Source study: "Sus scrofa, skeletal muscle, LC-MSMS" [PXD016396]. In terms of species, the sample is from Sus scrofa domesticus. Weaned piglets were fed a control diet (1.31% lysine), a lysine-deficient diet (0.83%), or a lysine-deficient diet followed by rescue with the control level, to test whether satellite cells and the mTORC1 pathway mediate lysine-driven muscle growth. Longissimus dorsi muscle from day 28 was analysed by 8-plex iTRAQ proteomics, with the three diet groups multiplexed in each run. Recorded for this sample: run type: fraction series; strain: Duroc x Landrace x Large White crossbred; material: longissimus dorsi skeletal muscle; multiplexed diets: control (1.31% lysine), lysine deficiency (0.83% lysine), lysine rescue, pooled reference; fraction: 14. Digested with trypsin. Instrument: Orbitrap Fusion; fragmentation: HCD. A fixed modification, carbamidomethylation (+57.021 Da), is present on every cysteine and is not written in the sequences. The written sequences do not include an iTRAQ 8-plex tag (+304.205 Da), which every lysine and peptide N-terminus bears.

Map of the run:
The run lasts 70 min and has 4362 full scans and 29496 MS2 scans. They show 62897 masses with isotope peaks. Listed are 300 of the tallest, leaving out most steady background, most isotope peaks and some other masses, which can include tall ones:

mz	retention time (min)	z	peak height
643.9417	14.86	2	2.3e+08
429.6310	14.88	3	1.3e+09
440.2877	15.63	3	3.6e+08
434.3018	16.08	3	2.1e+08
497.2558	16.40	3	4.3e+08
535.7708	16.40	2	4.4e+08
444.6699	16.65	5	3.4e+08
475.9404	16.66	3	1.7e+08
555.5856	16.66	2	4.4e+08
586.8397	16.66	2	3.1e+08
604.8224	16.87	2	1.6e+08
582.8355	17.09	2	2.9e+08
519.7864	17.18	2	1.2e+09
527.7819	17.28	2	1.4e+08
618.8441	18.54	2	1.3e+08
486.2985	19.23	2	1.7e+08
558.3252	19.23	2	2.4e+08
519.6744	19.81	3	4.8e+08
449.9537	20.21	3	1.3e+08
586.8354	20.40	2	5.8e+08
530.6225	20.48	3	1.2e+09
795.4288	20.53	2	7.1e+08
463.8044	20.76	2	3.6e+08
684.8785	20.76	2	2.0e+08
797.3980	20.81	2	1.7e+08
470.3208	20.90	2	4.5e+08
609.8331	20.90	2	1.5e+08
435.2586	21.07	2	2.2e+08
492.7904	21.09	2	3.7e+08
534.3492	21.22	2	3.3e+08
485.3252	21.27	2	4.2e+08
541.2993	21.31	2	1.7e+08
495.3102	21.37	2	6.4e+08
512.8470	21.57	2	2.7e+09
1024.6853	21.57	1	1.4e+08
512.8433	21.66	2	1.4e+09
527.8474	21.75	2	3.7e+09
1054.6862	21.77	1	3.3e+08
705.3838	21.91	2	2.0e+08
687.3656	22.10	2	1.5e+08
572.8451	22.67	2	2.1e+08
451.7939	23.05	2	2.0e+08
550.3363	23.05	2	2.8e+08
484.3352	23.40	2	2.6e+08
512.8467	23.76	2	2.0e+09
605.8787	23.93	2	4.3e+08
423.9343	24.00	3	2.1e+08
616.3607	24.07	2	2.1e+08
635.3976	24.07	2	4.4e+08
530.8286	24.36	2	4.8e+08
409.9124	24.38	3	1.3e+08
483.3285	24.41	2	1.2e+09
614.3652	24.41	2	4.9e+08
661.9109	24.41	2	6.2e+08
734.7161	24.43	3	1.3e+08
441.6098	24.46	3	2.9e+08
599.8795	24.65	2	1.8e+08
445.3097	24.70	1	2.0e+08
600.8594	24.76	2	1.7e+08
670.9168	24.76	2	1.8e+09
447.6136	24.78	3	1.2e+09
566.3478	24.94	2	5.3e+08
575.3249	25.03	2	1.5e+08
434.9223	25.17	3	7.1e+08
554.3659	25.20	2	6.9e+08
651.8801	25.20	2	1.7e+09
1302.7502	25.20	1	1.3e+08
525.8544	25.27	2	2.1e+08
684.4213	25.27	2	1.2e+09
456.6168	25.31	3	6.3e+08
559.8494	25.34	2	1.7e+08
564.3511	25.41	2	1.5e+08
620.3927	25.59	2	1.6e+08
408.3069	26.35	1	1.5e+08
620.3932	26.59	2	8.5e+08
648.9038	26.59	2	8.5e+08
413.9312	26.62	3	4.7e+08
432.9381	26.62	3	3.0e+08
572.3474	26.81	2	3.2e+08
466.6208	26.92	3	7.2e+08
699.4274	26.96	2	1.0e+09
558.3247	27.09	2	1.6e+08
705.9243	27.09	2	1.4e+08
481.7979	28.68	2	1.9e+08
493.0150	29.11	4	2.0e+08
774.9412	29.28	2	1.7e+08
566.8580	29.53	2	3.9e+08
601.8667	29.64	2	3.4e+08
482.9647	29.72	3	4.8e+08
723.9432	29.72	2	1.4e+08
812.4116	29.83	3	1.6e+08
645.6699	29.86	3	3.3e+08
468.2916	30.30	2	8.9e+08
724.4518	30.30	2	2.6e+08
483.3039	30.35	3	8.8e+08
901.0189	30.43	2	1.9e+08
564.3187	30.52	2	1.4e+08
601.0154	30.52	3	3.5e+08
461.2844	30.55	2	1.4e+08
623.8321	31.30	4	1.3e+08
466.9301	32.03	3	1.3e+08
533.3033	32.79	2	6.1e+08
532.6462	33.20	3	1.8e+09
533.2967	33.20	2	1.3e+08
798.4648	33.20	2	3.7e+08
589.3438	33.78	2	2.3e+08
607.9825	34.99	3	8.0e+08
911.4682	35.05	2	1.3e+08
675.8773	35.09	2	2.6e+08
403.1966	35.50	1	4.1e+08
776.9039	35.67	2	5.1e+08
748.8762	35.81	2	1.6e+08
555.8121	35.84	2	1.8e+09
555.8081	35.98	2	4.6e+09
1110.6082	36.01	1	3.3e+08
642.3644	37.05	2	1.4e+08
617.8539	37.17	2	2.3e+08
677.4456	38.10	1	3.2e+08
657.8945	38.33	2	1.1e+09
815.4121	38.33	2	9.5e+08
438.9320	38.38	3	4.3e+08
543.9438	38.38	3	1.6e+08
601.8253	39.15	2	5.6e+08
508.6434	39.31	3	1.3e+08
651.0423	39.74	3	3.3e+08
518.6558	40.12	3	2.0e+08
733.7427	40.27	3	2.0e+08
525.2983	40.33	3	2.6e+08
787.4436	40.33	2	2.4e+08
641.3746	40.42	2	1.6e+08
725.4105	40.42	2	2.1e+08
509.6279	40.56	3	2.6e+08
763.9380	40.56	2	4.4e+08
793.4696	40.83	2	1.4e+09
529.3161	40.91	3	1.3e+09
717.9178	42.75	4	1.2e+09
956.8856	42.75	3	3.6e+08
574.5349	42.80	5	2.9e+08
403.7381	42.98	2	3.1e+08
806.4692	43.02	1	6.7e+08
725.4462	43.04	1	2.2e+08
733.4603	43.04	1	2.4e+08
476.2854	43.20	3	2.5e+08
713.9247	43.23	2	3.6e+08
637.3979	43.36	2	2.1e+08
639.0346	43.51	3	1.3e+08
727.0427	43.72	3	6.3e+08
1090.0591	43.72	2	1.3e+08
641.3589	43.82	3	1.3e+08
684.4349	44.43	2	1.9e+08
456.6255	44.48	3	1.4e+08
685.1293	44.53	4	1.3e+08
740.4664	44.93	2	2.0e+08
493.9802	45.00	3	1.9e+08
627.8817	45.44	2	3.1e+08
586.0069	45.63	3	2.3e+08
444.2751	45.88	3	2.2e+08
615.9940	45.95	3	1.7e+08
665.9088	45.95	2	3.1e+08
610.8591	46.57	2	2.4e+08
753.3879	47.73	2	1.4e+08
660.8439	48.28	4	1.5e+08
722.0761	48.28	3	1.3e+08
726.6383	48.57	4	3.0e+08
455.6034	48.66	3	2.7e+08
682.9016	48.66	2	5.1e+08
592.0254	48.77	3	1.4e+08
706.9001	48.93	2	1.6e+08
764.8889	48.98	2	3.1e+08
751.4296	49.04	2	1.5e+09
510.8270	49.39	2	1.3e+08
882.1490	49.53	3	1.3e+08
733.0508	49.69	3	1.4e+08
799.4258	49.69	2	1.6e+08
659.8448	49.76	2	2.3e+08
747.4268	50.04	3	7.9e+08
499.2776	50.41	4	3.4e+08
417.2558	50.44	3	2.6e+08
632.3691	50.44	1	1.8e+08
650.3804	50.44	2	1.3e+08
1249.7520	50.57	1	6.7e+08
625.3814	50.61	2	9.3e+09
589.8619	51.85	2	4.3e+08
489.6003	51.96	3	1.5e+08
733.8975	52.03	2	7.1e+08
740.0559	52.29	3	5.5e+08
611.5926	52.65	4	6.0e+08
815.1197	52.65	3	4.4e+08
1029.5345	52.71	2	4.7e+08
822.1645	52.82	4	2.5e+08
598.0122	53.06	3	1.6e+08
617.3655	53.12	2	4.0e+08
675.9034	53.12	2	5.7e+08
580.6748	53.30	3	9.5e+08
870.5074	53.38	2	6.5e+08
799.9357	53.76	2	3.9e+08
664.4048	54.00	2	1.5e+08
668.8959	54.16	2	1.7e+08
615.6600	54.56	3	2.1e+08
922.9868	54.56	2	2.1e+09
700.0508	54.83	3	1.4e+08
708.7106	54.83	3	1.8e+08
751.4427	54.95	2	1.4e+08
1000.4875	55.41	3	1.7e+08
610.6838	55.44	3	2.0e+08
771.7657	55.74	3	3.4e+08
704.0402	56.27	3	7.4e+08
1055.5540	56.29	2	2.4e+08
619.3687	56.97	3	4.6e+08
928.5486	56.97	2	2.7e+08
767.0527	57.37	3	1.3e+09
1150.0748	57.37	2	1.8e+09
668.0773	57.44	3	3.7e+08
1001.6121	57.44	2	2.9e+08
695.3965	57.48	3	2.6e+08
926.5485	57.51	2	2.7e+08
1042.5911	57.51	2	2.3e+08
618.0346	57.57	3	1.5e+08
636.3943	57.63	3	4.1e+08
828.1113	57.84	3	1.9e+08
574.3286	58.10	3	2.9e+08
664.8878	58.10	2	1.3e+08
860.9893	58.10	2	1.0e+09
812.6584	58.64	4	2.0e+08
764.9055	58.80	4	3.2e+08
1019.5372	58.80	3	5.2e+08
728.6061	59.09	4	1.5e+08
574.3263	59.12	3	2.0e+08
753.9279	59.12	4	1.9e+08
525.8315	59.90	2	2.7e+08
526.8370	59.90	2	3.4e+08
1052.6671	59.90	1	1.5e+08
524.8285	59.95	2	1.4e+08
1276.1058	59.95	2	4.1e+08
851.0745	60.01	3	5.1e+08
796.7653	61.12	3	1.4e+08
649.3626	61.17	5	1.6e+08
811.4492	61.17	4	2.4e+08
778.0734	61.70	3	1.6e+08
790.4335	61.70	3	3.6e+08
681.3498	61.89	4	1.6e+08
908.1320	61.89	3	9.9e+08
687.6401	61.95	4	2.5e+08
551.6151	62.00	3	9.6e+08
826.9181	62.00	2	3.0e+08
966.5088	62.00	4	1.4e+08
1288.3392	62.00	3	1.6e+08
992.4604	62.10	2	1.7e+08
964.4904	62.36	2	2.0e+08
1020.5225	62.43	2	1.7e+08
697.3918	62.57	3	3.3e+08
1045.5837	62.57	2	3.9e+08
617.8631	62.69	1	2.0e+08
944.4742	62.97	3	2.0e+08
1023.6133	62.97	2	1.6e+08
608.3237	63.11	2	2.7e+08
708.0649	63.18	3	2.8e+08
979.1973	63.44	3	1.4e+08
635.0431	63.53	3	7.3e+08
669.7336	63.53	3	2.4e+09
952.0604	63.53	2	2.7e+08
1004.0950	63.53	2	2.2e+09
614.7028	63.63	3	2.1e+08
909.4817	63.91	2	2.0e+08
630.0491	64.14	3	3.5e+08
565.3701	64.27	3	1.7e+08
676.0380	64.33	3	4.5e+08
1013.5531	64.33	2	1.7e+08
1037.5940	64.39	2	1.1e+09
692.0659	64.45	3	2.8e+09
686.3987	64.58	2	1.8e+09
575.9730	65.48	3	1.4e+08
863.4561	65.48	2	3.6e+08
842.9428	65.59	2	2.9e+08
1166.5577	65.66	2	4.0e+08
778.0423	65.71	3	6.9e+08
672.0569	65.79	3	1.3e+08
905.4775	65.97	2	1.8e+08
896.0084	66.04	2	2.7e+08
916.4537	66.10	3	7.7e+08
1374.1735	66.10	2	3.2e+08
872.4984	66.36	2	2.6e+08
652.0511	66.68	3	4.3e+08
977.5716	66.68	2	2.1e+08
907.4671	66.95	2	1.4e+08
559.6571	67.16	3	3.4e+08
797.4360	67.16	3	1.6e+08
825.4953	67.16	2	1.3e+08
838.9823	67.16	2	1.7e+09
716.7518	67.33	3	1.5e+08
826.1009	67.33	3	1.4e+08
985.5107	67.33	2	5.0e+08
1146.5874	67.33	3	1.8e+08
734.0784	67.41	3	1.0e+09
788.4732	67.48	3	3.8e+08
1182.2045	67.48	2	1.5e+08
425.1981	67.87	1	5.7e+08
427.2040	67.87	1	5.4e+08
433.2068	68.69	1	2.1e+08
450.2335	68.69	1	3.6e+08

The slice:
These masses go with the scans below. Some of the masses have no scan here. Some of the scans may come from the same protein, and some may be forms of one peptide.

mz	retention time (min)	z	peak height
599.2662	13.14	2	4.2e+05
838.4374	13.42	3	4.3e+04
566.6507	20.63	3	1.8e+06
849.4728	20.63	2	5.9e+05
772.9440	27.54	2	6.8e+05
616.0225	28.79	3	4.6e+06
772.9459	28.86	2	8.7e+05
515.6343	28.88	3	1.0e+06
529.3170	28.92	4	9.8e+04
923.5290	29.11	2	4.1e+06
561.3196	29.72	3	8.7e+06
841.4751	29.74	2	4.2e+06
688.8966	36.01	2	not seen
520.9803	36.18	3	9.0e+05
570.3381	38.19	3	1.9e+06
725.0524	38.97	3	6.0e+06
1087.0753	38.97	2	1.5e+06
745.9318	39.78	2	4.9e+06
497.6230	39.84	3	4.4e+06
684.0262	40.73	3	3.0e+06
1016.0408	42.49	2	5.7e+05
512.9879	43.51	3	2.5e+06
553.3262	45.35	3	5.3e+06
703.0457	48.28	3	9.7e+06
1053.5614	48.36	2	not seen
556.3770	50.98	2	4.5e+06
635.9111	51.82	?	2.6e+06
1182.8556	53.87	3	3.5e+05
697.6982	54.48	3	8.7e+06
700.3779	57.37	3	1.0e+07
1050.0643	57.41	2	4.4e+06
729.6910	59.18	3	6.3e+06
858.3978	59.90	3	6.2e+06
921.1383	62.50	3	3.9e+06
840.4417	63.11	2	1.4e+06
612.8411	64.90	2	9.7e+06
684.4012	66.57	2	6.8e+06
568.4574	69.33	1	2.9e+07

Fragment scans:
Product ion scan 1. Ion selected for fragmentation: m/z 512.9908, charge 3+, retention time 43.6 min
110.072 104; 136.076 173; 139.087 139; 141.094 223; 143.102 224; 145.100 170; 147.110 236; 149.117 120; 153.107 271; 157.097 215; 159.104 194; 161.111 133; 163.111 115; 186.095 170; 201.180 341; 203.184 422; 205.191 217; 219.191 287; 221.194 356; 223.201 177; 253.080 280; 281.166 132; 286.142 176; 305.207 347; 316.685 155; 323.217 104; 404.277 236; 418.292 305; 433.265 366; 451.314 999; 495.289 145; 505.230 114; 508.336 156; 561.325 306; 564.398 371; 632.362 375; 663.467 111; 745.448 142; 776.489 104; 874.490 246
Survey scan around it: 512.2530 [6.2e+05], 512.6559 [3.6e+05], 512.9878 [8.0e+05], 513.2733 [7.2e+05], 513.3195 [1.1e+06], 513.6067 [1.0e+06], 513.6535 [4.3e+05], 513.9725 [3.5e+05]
Fragment ions:
451.314	y1
564.398	y2
663.467	y3
433.265	b1
561.325	b2
632.362	b3
745.448	b4
874.490	b5
Suggested sequence: QQALEVIK
Est. probability: 0.99

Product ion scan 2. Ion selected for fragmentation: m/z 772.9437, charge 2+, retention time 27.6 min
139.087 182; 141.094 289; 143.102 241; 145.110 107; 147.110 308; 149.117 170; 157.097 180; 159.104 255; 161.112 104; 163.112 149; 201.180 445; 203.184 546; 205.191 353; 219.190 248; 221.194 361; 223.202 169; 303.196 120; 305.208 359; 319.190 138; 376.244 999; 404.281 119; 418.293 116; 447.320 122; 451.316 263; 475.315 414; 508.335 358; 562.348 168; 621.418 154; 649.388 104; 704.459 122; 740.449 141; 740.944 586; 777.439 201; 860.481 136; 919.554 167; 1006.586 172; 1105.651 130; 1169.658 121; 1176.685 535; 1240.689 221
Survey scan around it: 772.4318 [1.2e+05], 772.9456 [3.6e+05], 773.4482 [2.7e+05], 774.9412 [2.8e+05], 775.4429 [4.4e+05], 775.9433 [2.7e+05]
Fragment ions:
451.316	y1
508.335	y2
621.418	y3
1169.658	y8
376.244	b1
475.315	b2
562.348	b3
649.388	b4
777.439	b5
704.459	y4-64
1006.586	y7-64
1105.651	y8-64
447.320	a2
740.944	parent-64^2+
Suggested sequence: AVSSQM[+15.9949]IGK
Est. probability: 0.99

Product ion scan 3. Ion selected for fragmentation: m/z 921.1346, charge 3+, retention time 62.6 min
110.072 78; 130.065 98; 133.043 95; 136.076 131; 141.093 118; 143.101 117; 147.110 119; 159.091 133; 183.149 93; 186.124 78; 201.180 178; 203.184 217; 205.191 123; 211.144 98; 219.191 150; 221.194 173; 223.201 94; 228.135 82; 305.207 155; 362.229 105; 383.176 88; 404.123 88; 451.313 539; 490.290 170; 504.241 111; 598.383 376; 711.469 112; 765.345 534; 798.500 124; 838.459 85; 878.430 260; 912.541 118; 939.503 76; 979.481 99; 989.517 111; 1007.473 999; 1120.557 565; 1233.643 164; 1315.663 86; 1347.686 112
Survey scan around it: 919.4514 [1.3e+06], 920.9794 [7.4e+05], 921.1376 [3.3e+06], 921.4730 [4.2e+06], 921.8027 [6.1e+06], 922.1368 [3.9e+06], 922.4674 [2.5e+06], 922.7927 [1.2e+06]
Fragment ions:
451.313	y1
598.383	y2
711.469	y3
798.500	y4
912.541	y5
1315.663	y8
362.229	b1
490.290	b2
765.345	b4
878.430	b5
1007.473	b6
1120.557	b7
1233.643	b8
1347.686	b9
979.481	a6
228.135	internal IN
404.123	internal QCD
133.043	immonium C(cam)
Suggested sequence: GQCDLELINVCNENSLFK
Est. probability: 0.99

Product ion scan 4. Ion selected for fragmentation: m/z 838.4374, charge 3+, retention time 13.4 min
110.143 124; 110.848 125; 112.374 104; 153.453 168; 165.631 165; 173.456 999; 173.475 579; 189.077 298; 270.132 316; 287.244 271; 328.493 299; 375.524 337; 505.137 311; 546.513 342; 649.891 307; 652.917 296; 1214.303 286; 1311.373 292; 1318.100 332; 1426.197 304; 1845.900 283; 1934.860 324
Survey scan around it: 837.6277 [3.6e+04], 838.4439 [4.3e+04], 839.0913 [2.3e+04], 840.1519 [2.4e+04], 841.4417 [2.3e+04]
Fragment ions: no ion series assigned
Suggested sequence: no peptide assigned

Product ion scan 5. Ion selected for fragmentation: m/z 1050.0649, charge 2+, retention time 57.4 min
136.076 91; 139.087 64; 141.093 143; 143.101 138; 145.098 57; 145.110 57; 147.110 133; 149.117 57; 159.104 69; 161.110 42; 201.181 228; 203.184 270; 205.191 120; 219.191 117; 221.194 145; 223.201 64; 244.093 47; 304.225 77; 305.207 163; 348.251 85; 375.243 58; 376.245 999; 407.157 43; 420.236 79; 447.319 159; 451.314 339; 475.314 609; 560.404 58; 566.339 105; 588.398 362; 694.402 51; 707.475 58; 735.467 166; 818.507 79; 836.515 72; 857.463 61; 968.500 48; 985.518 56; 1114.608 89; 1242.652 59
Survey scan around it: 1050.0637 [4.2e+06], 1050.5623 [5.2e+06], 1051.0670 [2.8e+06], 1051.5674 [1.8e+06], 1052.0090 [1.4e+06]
Fragment ions:
451.314	y1
566.339	y2
694.402	y3
857.463	y4
985.518	y5
376.245	b1
475.314	b2
588.398	b3
735.467	b4
836.515	b5
1114.608	b7
1242.652	b8
968.500	y5-17
818.507	b5-18
348.251	a1
447.319	a2
560.404	a3
707.475	a4
244.093	internal DQ
407.157	internal YDQ
136.076	immonium Y
Suggested sequence: AVLFTYDQYQDK
Est. probability: 0.99

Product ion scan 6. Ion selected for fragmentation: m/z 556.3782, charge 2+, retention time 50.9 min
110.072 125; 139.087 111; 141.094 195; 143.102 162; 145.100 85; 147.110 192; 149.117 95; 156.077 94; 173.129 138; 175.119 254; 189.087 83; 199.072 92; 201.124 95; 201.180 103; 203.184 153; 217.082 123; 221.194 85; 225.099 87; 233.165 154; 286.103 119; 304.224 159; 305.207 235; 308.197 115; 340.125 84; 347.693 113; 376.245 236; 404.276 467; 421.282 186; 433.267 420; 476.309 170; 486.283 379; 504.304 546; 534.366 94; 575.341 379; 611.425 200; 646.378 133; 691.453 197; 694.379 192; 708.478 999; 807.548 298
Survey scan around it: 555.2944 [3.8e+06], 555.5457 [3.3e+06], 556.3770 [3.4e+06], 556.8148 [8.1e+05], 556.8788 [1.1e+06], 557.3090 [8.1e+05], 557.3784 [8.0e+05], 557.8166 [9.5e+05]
Fragment ions:
175.119	y1
611.425	y5
708.478	y6
404.276	b1
691.453	y6-17
308.197	internal PPL
421.282	internal PPLL
534.366	internal PPLLI
Suggested sequence: VPPLLIR
Est. probability: 0.90

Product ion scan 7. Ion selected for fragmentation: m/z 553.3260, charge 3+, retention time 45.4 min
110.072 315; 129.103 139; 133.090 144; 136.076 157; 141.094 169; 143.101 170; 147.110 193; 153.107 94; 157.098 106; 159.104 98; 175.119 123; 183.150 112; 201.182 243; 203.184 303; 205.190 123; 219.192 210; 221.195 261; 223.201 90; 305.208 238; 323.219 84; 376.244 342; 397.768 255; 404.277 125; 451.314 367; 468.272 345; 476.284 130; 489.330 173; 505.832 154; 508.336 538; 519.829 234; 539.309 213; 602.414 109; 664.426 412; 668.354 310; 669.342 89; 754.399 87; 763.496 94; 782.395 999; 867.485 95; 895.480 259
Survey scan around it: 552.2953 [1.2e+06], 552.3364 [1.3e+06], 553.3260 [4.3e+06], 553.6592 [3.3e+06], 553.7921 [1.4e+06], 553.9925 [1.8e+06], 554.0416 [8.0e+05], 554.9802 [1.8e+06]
Fragment ions: no ion series assigned
Suggested sequence: no peptide assigned

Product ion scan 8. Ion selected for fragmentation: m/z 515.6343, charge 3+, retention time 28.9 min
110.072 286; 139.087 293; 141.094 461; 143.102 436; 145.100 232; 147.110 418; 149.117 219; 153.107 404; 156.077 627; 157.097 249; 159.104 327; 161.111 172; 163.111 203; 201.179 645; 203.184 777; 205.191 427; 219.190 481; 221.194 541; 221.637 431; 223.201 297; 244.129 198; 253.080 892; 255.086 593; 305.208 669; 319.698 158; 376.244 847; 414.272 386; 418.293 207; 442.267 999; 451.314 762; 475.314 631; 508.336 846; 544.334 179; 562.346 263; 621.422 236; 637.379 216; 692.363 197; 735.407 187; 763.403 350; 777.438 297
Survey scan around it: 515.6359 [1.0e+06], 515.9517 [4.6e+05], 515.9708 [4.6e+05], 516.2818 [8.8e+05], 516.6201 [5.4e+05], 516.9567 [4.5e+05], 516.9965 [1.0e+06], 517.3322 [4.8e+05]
Same neutral mass as scan 2, at another charge. The peaks in common include scan 2's b1, b2, b3, b5, y1, y2 and y3.
Fragment ions:
451.314	y1
508.336	y2
621.422	y3
376.244	b1
475.314	b2
562.346	b3
777.438	b5
544.334	b3-18
305.208	cleaved tag
Suggested sequence: AVSSQM[+15.9949]IGK
Est. probability: 0.99

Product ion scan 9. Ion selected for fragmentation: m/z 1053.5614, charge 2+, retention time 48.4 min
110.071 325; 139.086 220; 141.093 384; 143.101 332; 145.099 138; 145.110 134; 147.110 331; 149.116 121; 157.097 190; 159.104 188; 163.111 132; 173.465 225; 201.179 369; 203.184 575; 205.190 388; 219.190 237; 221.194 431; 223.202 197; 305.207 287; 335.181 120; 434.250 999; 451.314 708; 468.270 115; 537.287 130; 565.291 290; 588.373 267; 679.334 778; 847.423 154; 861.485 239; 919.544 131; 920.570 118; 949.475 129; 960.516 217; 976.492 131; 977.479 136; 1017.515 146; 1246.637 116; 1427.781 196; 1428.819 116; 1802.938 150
Fragment ions:
451.314	y1
588.373	y2
861.485	y4
1427.781	y10
434.250	b1
565.291	b2
679.334	b3
847.423	b5
110.071	immonium H
Suggested sequence: EMNPALGIDCLHK
Est. probability: 0.99

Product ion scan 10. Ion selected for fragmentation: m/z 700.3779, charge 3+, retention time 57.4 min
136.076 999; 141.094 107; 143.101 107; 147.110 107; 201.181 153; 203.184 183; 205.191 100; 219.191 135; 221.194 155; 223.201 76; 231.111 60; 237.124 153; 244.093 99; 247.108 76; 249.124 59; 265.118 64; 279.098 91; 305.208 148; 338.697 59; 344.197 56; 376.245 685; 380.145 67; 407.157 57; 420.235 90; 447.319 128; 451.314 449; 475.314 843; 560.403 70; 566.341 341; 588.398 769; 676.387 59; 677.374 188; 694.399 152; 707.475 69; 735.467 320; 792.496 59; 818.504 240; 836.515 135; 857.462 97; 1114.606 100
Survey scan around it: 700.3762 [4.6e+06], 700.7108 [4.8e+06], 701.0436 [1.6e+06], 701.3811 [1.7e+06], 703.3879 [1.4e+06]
Same neutral mass as scan 5, in a different charge state and at about the same time. Shared peaks include scan 5's b3, b4, b5, b7, y1, y2, y3 and y4.
Fragment ions:
451.314	y1
566.341	y2
694.399	y3
857.462	y4
376.245	b1
475.314	b2
588.398	b3
735.467	b4
836.515	b5
1114.606	b7
676.387	y3-18
677.374	y3-17
338.697	y3-18^2+
420.235	y4-18^2+
818.504	b5-18
447.319	a2
560.403	a3
707.475	a4
231.111	internal FT-18
237.124	internal TY-28
244.093	internal DQ
247.108	internal TY-18
249.124	internal FT
265.118	internal TY
279.098	internal YD
380.145	internal TYD
136.076	immonium Y
305.208	cleaved tag
Suggested sequence: AVLFTYDQYQDK
Est. probability: 0.99

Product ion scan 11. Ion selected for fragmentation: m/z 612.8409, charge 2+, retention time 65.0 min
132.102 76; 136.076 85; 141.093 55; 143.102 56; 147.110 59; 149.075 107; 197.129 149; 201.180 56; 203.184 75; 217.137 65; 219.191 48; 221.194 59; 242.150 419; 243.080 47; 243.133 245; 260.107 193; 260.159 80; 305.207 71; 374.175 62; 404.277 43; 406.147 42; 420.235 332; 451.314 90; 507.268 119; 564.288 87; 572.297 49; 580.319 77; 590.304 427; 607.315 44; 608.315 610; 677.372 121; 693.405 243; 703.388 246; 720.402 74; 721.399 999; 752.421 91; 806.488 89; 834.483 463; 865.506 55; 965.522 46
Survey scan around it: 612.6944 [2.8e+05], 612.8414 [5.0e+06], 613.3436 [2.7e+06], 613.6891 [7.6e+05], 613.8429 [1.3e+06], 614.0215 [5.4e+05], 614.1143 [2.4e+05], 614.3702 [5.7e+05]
Fragment ions:
132.102	y1
260.159	y2
420.235	b1
507.268	b2
608.315	b3
721.399	b4
834.483	b5
965.522	b6
242.150	y2-18
243.133	y2-17
374.175	y3-17
590.304	b3-18
703.388	b4-18
580.319	a3
693.405	a4
806.488	a5
260.107	internal MQ
Suggested sequence: DSTLIMQL
Est. probability: 0.99

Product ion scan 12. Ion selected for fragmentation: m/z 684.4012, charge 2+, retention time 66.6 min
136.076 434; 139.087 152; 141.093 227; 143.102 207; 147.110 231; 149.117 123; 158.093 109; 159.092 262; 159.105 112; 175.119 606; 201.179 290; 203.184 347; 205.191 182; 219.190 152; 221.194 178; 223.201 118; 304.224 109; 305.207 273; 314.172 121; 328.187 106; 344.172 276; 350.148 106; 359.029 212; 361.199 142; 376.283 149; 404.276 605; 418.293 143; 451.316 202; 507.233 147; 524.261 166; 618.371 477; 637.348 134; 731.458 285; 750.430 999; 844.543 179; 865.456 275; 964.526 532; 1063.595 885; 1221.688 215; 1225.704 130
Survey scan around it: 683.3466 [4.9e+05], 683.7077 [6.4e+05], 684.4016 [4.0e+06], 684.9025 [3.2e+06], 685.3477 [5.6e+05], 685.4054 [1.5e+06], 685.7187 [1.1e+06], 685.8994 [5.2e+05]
Fragment ions:
175.119	y1
361.199	y2
524.261	y3
637.348	y4
750.430	y5
865.456	y6
964.526	y7
404.276	b1
618.371	b3
731.458	b4
844.543	b5
158.093	y1-17
344.172	y2-17
507.233	y3-17
376.283	a1
328.187	internal VDL
350.148	internal YW
136.076	immonium Y
159.092	immonium W
Suggested sequence: VVDLLYWR
Est. probability: 0.99

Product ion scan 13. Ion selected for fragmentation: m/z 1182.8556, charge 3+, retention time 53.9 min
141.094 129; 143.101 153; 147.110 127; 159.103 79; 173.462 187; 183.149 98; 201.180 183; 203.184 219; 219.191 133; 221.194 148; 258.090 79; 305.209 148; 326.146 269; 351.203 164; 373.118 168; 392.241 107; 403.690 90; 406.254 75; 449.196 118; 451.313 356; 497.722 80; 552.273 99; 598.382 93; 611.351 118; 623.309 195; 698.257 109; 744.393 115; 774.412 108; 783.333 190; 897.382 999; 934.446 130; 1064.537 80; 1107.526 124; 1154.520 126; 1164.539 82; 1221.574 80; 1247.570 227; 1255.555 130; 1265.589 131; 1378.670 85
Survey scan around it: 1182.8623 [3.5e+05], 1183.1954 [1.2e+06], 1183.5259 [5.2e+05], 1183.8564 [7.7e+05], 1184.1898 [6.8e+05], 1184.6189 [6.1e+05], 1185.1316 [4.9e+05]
Fragment ions:
451.313	y1
611.351	y2
774.412	y3
934.446	y4
1154.520	y6
1255.555	y7
392.241	b1
552.273	b2
623.309	b3
783.333	b4
897.382	b5
1107.526	b7
1164.539	b8
1265.589	b9
1378.670	b10
1247.570	b9-18
258.090	internal PC
326.146	internal PGGN
373.118	internal PCD
305.209	cleaved tag
Suggested sequence: SCACNPLGTIPGGNPCDSETGYCYCK
Est. probability: 0.99

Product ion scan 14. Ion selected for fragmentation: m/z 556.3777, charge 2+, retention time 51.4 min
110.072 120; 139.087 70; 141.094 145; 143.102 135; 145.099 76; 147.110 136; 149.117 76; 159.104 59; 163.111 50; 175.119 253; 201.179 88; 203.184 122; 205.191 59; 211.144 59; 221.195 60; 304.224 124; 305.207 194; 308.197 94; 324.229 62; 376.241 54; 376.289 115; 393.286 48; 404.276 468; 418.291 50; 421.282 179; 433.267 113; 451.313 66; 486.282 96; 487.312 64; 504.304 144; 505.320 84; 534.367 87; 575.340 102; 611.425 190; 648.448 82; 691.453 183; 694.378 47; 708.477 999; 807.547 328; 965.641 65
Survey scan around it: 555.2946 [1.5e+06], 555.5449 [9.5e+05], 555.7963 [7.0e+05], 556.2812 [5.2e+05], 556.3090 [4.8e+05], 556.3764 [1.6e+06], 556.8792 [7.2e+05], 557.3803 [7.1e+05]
Same precursor as scan 6 and at about the same time. The peaks in common include scan 6's b1, y1, y5 and y6.
Fragment ions:
175.119	y1
611.425	y5
708.477	y6
404.276	b1
691.453	y6-17
376.289	a1
308.197	internal PPL
324.229	internal PLL
421.282	internal PPLL
534.367	internal PPLLI
Suggested sequence: VPPLLIR
Est. probability: 0.85

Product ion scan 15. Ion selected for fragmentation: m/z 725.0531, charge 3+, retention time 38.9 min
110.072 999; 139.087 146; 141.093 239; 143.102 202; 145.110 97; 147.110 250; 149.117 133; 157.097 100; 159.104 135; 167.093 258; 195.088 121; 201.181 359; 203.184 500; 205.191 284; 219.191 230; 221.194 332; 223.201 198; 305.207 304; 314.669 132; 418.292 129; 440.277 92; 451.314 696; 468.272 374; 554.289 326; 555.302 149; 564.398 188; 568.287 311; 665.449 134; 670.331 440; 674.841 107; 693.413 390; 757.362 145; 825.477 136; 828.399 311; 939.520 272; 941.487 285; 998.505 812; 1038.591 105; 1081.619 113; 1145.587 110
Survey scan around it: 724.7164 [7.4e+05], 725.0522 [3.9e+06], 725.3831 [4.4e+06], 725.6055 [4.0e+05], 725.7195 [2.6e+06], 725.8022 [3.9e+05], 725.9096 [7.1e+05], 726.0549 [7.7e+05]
Fragment ions:
451.314	y1
564.398	y2
665.449	y3
825.477	y4
939.520	y5
1038.591	y6
468.272	b1
555.302	b2
670.331	b3
757.362	b4
828.399	b5
941.487	b6
998.505	b7
568.287	b8^2+
674.841	b10^2+
440.277	a1
167.093	internal GH-28
195.088	internal GH
110.072	immonium H
Suggested sequence: YSN[+0.9840]SALGHVNCTIK
Est. probability: 0.99

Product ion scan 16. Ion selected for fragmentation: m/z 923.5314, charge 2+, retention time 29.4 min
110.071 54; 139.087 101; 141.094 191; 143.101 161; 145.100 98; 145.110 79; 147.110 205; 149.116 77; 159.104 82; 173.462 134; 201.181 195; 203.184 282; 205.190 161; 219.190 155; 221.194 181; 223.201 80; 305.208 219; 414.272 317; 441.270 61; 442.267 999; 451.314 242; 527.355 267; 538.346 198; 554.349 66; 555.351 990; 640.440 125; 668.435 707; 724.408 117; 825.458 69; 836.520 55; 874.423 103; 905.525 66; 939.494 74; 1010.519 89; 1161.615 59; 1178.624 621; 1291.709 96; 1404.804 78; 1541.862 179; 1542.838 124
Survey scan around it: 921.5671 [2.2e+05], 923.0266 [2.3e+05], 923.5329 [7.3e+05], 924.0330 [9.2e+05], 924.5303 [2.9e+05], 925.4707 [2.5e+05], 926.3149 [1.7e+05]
Fragment ions:
451.314	y1
538.346	y2
724.408	y4
825.458	y5
939.494	y6
1010.519	y7
1178.624	y9
1291.709	y10
1404.804	y11
442.267	b1
555.351	b2
668.435	b3
836.520	b5
414.272	a1
527.355	a2
640.440	a3
110.071	immonium H
305.208	cleaved tag
Suggested sequence: HLIPAANTGESK
Est. probability: 0.99

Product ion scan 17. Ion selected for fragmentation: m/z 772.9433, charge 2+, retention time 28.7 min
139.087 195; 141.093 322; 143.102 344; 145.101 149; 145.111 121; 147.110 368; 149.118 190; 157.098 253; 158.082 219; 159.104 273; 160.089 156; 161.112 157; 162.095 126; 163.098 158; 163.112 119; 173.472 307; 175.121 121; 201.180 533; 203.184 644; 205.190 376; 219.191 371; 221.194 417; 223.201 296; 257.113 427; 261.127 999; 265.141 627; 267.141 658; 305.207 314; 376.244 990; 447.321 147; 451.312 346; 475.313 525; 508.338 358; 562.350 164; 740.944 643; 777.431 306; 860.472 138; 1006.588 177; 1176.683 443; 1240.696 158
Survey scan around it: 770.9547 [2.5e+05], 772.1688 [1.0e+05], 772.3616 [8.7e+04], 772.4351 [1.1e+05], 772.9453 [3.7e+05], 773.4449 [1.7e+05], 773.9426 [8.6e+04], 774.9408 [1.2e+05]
The same precursor as scan 2. The peaks in common include that scan's b1, b2, b3, b5, y1 and y2.
Fragment ions:
451.312	y1
508.338	y2
376.244	b1
475.313	b2
562.350	b3
777.431	b5
860.472	b6-64
447.321	a2
740.944	parent-64^2+
305.207	cleaved tag
Suggested sequence: AVSSQM[+15.9949]IGK
Est. probability: 0.99

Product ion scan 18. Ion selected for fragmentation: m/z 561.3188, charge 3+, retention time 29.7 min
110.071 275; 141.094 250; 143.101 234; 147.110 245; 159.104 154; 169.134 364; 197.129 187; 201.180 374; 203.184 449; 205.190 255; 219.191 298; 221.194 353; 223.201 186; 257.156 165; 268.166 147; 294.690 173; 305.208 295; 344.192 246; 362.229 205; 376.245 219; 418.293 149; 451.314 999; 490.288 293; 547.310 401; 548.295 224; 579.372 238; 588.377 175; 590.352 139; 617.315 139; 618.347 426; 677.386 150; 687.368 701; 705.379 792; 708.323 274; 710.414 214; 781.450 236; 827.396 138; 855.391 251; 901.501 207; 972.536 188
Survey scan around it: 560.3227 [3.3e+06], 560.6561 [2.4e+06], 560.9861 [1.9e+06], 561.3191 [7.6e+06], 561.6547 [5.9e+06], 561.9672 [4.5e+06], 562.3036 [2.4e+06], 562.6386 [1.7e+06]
Fragment ions:
451.314	y1
579.372	y2
710.414	y3
781.450	y4
362.229	b1
490.288	b2
547.310	b3
618.347	b4
705.379	b5
901.501	b7
972.536	b8
687.368	b5-18
590.352	a4
677.386	a5
169.134	internal PV-28
197.129	internal PV
268.166	internal PVA
Suggested sequence: GQGASPVAMQK
Est. probability: 0.99

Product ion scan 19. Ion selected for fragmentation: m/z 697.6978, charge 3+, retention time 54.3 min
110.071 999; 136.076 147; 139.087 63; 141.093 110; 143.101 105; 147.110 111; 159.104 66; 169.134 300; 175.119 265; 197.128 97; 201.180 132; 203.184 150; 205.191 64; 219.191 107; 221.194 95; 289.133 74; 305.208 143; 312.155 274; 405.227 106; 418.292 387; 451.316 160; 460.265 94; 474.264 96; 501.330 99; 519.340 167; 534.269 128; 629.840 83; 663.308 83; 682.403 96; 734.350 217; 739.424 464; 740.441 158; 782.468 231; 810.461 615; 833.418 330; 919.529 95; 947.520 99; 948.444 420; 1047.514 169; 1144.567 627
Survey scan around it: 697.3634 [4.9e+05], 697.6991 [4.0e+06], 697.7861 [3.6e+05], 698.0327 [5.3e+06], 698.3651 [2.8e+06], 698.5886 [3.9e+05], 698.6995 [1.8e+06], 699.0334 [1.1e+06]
Fragment ions:
175.119	y1
405.227	y3
534.269	y4
663.308	y5
734.350	y6
833.418	y7
948.444	y8
1047.514	y9
1144.567	y10
418.292	b1
519.340	b2
682.403	b3
739.424	b4
810.461	b5
947.520	b6
474.264	b6^2+
629.840	b9^2+
289.133	y2-17
501.330	b2-18
782.468	a5
919.529	a6
169.134	internal PV-28
197.128	internal PV
312.155	internal PVD
110.071	immonium H
136.076	immonium Y
Suggested sequence: LTYGAHPVDVAEEVMR
Est. probability: 0.99

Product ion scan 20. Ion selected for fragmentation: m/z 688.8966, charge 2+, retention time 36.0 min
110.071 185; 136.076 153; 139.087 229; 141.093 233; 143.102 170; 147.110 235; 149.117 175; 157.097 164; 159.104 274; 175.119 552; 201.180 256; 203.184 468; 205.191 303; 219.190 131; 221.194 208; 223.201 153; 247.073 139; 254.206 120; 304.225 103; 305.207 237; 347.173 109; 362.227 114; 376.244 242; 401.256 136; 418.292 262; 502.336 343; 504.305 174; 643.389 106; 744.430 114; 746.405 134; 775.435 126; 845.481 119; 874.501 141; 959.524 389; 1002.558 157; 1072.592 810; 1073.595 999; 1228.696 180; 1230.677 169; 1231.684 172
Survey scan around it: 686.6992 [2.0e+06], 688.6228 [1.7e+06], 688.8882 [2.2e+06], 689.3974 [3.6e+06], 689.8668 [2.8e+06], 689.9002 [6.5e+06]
Fragment ions: no ion series assigned
Suggested sequence: no reliable match

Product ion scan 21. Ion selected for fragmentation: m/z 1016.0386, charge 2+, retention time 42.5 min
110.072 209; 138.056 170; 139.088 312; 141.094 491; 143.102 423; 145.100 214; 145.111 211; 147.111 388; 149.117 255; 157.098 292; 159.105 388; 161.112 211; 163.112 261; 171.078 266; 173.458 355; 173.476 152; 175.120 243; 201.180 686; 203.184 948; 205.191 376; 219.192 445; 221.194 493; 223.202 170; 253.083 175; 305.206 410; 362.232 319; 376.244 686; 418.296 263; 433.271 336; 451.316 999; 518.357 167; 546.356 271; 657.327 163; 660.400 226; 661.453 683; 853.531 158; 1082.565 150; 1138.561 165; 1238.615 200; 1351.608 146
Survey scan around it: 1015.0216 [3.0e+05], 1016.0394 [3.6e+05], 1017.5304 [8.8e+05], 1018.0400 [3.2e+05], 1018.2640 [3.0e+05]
Fragment ions:
451.316	y1
661.453	y3
376.244	b1
433.271	b2
546.356	b3
660.400	b4
1238.615	b9
1351.608	b10-18
518.357	a3
Suggested sequence: AGLNCSTETMPIK as its M+1 isotope
Est. probability: 0.99

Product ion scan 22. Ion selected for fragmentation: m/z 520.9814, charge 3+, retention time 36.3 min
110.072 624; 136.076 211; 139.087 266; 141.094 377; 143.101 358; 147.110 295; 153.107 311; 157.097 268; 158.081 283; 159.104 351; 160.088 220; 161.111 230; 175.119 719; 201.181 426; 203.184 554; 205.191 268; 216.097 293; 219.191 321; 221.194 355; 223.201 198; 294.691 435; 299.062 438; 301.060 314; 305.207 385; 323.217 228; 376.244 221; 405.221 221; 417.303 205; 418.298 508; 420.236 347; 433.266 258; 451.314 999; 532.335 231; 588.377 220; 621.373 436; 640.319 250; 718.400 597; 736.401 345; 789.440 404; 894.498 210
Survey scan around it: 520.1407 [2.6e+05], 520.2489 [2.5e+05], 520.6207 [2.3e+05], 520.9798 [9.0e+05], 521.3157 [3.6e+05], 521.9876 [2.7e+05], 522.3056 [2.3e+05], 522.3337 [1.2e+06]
Fragment ions:
451.314	y1
588.377	y2
294.691	y2^2+
418.298	b1
789.440	b4
110.072	immonium H
Suggested sequence: LQNELAHK
Est. probability: 0.95

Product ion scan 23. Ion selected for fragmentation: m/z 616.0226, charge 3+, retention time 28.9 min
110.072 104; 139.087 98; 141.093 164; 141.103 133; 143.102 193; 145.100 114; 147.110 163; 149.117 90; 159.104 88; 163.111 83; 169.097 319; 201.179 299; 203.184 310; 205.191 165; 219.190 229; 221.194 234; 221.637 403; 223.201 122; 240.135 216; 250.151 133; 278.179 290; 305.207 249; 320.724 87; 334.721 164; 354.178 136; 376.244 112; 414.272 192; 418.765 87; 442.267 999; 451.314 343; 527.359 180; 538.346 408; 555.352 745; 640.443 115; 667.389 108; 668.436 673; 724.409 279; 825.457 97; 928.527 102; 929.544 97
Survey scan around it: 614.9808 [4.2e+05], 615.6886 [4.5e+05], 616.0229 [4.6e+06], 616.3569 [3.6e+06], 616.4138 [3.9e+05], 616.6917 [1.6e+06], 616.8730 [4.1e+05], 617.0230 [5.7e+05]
The same neutral mass as scan 16, in a different charge state and at about the same time. Recurring here: scan 16's b1, b2, b3, y1, y2, y4 and y5.
Fragment ions:
451.314	y1
538.346	y2
667.389	y3
724.409	y4
825.457	y5
442.267	b1
221.637	b1^2+
555.352	b2
278.179	b2^2+
668.436	b3
334.721	b3^2+
418.765	b5^2+
414.272	a1
527.359	a2
640.443	a3
141.103	internal PA-28
169.097	internal PA
240.135	internal PAA
354.178	internal PAAN
110.072	immonium H
Suggested sequence: HLIPAANTGESK
Est. probability: 0.99

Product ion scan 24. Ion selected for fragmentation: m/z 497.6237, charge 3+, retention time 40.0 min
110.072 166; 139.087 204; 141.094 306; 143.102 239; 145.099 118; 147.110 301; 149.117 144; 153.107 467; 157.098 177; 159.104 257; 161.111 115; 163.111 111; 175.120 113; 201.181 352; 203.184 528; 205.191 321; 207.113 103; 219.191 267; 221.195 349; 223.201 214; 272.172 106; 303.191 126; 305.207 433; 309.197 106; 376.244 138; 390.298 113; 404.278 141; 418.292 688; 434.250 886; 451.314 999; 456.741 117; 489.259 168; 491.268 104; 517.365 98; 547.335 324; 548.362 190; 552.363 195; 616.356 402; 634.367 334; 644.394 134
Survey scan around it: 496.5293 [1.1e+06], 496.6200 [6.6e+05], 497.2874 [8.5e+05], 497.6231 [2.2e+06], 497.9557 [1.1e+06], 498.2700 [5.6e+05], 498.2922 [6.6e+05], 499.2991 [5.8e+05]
Fragment ions:
451.314	y1
552.363	y2
434.250	b1
547.335	b2
634.367	b3
616.356	b3-18
Suggested sequence: EISFGTTK
Est. probability: 0.98

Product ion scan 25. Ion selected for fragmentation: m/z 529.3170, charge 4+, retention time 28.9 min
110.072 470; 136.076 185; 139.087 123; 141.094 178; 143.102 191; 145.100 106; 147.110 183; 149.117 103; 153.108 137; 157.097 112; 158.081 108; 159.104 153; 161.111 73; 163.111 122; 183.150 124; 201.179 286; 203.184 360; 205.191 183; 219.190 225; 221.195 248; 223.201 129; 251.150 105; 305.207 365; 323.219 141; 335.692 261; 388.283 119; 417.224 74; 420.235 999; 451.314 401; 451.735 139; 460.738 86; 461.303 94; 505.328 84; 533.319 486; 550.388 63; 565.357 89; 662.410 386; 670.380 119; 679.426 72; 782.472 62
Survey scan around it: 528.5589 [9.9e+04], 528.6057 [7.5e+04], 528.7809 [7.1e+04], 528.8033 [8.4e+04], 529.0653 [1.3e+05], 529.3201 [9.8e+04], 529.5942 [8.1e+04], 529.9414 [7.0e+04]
Fragment ions:
451.314	y1
565.357	y2
662.410	y3
420.235	b1
533.319	b2
670.380	b3
335.692	b3^2+
417.224	b4^2+
460.738	b5^2+
451.735	b5-18^2+
505.328	a2
251.150	internal IH
110.072	immonium H
136.076	immonium Y
305.207	cleaved tag
Suggested sequence: DIHYSVKPNK as its M+1 isotope
Est. probability: 0.99

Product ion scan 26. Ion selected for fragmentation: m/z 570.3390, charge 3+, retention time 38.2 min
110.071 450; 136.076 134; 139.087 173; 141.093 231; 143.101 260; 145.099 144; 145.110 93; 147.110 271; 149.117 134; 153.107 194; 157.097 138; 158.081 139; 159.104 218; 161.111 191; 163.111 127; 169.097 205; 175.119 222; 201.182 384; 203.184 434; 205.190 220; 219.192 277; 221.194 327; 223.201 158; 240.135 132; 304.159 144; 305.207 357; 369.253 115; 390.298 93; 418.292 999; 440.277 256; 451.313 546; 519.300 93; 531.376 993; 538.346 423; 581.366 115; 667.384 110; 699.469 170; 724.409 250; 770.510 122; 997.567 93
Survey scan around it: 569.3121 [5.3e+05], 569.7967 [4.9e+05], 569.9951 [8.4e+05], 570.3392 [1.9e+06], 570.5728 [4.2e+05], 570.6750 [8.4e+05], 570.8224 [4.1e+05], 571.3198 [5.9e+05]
Relative to scan 23, this peptide measures about 137.05 Da lighter. Shared peaks include that scan's y1, y2, y3 and y4. Moved by the same mass: that scan's b2 to 418.292 (b1 here), b3 to 531.376 (b2 here).
Fragment ions:
451.313	y1
538.346	y2
667.384	y3
724.409	y4
418.292	b1
531.376	b2
699.469	b4
770.510	b5
390.298	a1
Suggested sequence: LIPAANTGESK
Est. probability: 0.99

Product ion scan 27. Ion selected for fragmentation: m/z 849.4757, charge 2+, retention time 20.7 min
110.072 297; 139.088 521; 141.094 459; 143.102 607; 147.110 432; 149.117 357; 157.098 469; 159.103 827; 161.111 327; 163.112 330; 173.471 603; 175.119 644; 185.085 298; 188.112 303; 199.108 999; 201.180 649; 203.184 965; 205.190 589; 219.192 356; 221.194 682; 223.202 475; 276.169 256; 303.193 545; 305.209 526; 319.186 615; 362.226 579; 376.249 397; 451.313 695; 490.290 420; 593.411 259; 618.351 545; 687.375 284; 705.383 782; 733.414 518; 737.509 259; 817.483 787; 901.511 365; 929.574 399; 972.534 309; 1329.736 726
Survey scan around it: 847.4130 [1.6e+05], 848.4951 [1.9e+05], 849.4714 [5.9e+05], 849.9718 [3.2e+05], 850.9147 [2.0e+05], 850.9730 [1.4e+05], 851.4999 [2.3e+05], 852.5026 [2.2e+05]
Compared with scan 18, the neutral mass is about 16.00 Da heavier. Shared peaks include that scan's b2, b4, b5, b7, b8 and y1.
Fragment ions:
451.313	y1
490.290	b2
618.351	b4
705.383	b5
901.511	b7
972.534	b8
929.574	y6-64
687.375	b5-18
305.209	cleaved tag
Suggested sequence: GQGASPVAM[+15.9949]QK
Est. probability: 0.99

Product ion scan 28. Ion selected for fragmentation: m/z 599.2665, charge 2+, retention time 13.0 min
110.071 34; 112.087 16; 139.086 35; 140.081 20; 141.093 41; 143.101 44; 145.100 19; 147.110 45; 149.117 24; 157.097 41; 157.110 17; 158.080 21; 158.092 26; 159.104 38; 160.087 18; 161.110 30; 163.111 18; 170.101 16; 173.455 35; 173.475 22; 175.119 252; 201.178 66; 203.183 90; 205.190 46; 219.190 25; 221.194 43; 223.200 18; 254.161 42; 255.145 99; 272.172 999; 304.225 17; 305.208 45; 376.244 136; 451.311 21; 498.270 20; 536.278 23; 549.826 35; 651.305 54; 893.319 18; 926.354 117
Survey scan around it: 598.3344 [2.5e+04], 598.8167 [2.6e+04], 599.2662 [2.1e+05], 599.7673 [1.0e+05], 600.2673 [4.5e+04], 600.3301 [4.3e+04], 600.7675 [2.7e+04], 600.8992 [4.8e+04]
Fragment ions:
175.119	y1
272.172	y2
376.244	b1
536.278	b2
651.305	b3
926.354	b5
157.110	y1-18
158.092	y1-17
254.161	y2-18
255.145	y2-17
112.087	immonium R-17
Suggested sequence: ACDCDPR
Est. probability: 0.55

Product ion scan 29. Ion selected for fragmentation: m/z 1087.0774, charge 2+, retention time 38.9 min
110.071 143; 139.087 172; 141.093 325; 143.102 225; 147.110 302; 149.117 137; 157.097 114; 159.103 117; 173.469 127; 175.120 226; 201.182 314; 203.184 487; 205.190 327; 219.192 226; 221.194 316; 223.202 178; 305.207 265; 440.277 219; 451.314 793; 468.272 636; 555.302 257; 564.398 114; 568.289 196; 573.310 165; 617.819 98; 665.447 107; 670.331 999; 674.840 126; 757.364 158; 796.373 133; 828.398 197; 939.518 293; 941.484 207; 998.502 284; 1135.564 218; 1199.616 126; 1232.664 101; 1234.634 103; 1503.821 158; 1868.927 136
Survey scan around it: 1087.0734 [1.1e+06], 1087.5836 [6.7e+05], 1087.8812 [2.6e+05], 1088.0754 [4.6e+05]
The same neutral mass as scan 15, in a different charge state and at about the same time. Recurring here: scan 15's b6, b7, b8^2+, b10^2+, y1, y2, y3 and y5.
Fragment ions:
451.314	y1
564.398	y2
665.447	y3
939.518	y5
1232.664	y8
1503.821	y11
468.272	b1
555.302	b2
670.331	b3
757.364	b4
828.398	b5
941.484	b6
998.502	b7
1135.564	b8
568.289	b8^2+
1234.634	b9
617.819	b9^2+
674.840	b10^2+
796.373	b12-18^2+
440.277	a1
110.071	immonium H
Suggested sequence: YSN[+0.9840]SALGHVNCTIK
Est. probability: 0.99

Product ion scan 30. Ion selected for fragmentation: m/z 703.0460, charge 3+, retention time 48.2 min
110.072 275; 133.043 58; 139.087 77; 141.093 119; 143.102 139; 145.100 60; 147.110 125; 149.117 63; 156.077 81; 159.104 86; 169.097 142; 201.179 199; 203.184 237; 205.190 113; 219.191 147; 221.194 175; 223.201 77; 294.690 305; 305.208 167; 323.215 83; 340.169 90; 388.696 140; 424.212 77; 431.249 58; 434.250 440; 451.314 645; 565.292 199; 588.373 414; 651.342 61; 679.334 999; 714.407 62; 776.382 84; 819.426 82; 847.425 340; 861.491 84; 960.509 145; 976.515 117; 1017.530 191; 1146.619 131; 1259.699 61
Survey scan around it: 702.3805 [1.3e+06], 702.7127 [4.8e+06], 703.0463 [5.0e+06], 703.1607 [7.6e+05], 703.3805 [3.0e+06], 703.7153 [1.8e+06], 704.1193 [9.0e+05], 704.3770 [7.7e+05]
Fragment ions:
451.314	y1
588.373	y2
294.690	y2^2+
861.491	y4
431.249	y4^2+
976.515	y5
1146.619	y7
1259.699	y8
714.407	y10^2+
434.250	b1
565.292	b2
679.334	b3
776.382	b4
847.425	b5
960.509	b6
1017.530	b7
651.342	a3
819.426	a5
169.097	internal PA
110.072	immonium H
133.043	immonium C(cam)
Suggested sequence: EMNPALGIDCLHK as its M+1 isotope
Est. probability: 0.99

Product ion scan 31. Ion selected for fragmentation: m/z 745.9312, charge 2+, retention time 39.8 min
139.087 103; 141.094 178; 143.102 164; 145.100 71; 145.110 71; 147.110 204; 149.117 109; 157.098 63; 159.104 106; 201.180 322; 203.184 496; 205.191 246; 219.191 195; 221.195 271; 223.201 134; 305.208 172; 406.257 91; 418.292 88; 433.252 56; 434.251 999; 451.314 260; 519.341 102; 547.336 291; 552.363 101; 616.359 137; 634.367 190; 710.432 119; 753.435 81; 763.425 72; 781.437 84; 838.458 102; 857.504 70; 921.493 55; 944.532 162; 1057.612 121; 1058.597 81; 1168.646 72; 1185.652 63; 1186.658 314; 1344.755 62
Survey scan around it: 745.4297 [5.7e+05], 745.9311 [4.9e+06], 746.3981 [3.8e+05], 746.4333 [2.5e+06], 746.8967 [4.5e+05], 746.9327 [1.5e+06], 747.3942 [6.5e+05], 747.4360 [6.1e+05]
Same neutral mass as scan 24, in a different charge state and at about the same time. Recurring here: that scan's b1, b2, b3, y1 and y2.
Fragment ions:
451.314	y1
552.363	y2
710.432	y4
857.504	y5
944.532	y6
1057.612	y7
434.251	b1
547.336	b2
634.367	b3
781.437	b4
838.458	b5
616.359	b3-18
763.425	b4-18
921.493	b6-18
406.257	a1
519.341	a2
Suggested sequence: EISFGTTK
Est. probability: 0.99

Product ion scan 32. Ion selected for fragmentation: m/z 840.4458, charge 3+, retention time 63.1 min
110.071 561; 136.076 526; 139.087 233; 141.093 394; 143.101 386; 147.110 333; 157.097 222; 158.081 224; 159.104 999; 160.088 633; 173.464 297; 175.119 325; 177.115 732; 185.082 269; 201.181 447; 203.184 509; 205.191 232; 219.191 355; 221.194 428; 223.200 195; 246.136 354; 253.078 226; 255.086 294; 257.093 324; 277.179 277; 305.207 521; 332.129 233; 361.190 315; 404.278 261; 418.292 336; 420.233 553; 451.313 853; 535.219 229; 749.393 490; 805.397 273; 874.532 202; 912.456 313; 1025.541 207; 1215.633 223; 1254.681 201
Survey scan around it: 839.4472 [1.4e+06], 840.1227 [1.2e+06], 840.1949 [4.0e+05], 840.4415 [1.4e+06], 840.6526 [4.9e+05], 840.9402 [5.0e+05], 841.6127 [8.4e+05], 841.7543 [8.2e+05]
Fragment ions:
175.119	y1
749.393	y10^2+
Suggested sequence: NLTQM[+15.9949]LDEVNMKSSQR as its M+1 isotope
Est. probability: 0.25
Runners-up: N[+0.9840]LTQM[+15.9949]LDEVNMKSSQR (0.10)

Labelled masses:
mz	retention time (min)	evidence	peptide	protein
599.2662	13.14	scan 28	ACDCDPR (uncertain)	Laminin subunit beta-1 (A0A8D1QYF3), if the peptide is right
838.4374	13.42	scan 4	unlabelled	-
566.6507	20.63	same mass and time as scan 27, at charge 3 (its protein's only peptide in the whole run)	GQGASPVAM[+15.9949]QK	VCL (rests on one peptide)
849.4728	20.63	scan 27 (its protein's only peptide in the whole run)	GQGASPVAM[+15.9949]QK	VCL (rests on one peptide)
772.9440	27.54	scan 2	AVSSQM[+15.9949]IGK	SUCLA2
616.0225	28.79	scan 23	HLIPAANTGESK	14-3-3 protein epsilon (A0A8D0V0K9)
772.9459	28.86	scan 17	AVSSQM[+15.9949]IGK	SUCLA2
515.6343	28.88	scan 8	AVSSQM[+15.9949]IGK	SUCLA2
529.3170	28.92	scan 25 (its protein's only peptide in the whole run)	DIHYSVKPNK as its M+1 isotope	SBDS (rests on one peptide)
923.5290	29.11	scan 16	HLIPAANTGESK	14-3-3 protein epsilon (A0A8D0V0K9)
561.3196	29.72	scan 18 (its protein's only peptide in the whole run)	GQGASPVAMQK	VCL (rests on one peptide)
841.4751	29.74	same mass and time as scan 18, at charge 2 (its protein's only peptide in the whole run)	GQGASPVAMQK	VCL (rests on one peptide)
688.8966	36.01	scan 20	unlabelled	-
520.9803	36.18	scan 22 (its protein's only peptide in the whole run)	LQNELAHK	UACA (rests on one peptide)
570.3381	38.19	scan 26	LIPAANTGESK	14-3-3 protein epsilon (A0A8D0V0K9)
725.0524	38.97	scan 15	YSN[+0.9840]SALGHVNCTIK	RTN4
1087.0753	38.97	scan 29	YSN[+0.9840]SALGHVNCTIK	RTN4
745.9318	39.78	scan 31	EISFGTTK	T-complex protein 1 subunit epsilon (A0A8D1CTH2)
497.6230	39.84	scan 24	EISFGTTK	T-complex protein 1 subunit epsilon (A0A8D1CTH2)
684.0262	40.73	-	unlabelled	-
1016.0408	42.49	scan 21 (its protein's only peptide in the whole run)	AGLNCSTETMPIK as its M+1 isotope	EIF2S1 (rests on one peptide)
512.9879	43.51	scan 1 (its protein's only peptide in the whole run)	QQALEVIK	SBDS (rests on one peptide)
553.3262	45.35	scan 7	unlabelled	-
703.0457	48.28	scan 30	EMNPALGIDCLHK as its M+1 isotope	T-complex protein 1 subunit epsilon (A0A8D1CTH2)
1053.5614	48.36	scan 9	EMNPALGIDCLHK	T-complex protein 1 subunit epsilon (A0A8D1CTH2)
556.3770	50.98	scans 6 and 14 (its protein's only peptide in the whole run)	VPPLLIR	GSTO1 (rests on one peptide)
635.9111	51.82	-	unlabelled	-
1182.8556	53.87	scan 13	SCACNPLGTIPGGNPCDSETGYCYCK	Laminin subunit beta-1 (A0A8D1QYF3)
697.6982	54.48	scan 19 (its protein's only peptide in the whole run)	LTYGAHPVDVAEEVMR	DHRS7C (rests on one peptide)
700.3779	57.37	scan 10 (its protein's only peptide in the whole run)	AVLFTYDQYQDK	ADIPOQ (rests on one peptide)
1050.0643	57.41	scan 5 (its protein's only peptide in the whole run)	AVLFTYDQYQDK	ADIPOQ (rests on one peptide)
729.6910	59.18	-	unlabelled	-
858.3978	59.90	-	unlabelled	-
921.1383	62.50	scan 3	GQCDLELINVCNENSLFK	Clathrin heavy chain (A0A4X1SSY6)
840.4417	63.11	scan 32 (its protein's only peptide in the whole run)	NLTQM[+15.9949]LDEVNMKSSQR as its M+1 isotope (only a guess)	UACA, if the peptide is right (rests on one peptide)
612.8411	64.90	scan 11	DSTLIMQL	14-3-3 protein epsilon (A0A8D0V0K9)
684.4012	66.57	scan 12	VVDLLYWR	RTN4
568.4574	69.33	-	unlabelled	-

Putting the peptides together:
- Scans 1 and 25: 2 peptides of Ribosome maturation protein SBDS (SBDS, A0A4X1SX17). These scans cover residues 181-190 and 194-201 of its 292 residues.
- Scans 9, 24, 30 and 31: 2 peptides of T-complex protein 1 subunit epsilon (A0A8D1CTH2). These scans cover residues 386-393 and 509-521 of its 566 residues.
- Scans 11, 16, 23 and 26: 3 peptides of 14-3-3 protein epsilon (A0A8D0V0K9). These scans cover residues 107-118 and 216-223 of its 257 residues.
- Scans 12, 15 and 29: 2 peptides of Reticulon (RTN4, A0A8D1UIZ3). These scans cover residues 1012-1019 and 1098-1111 of its 1199 residues.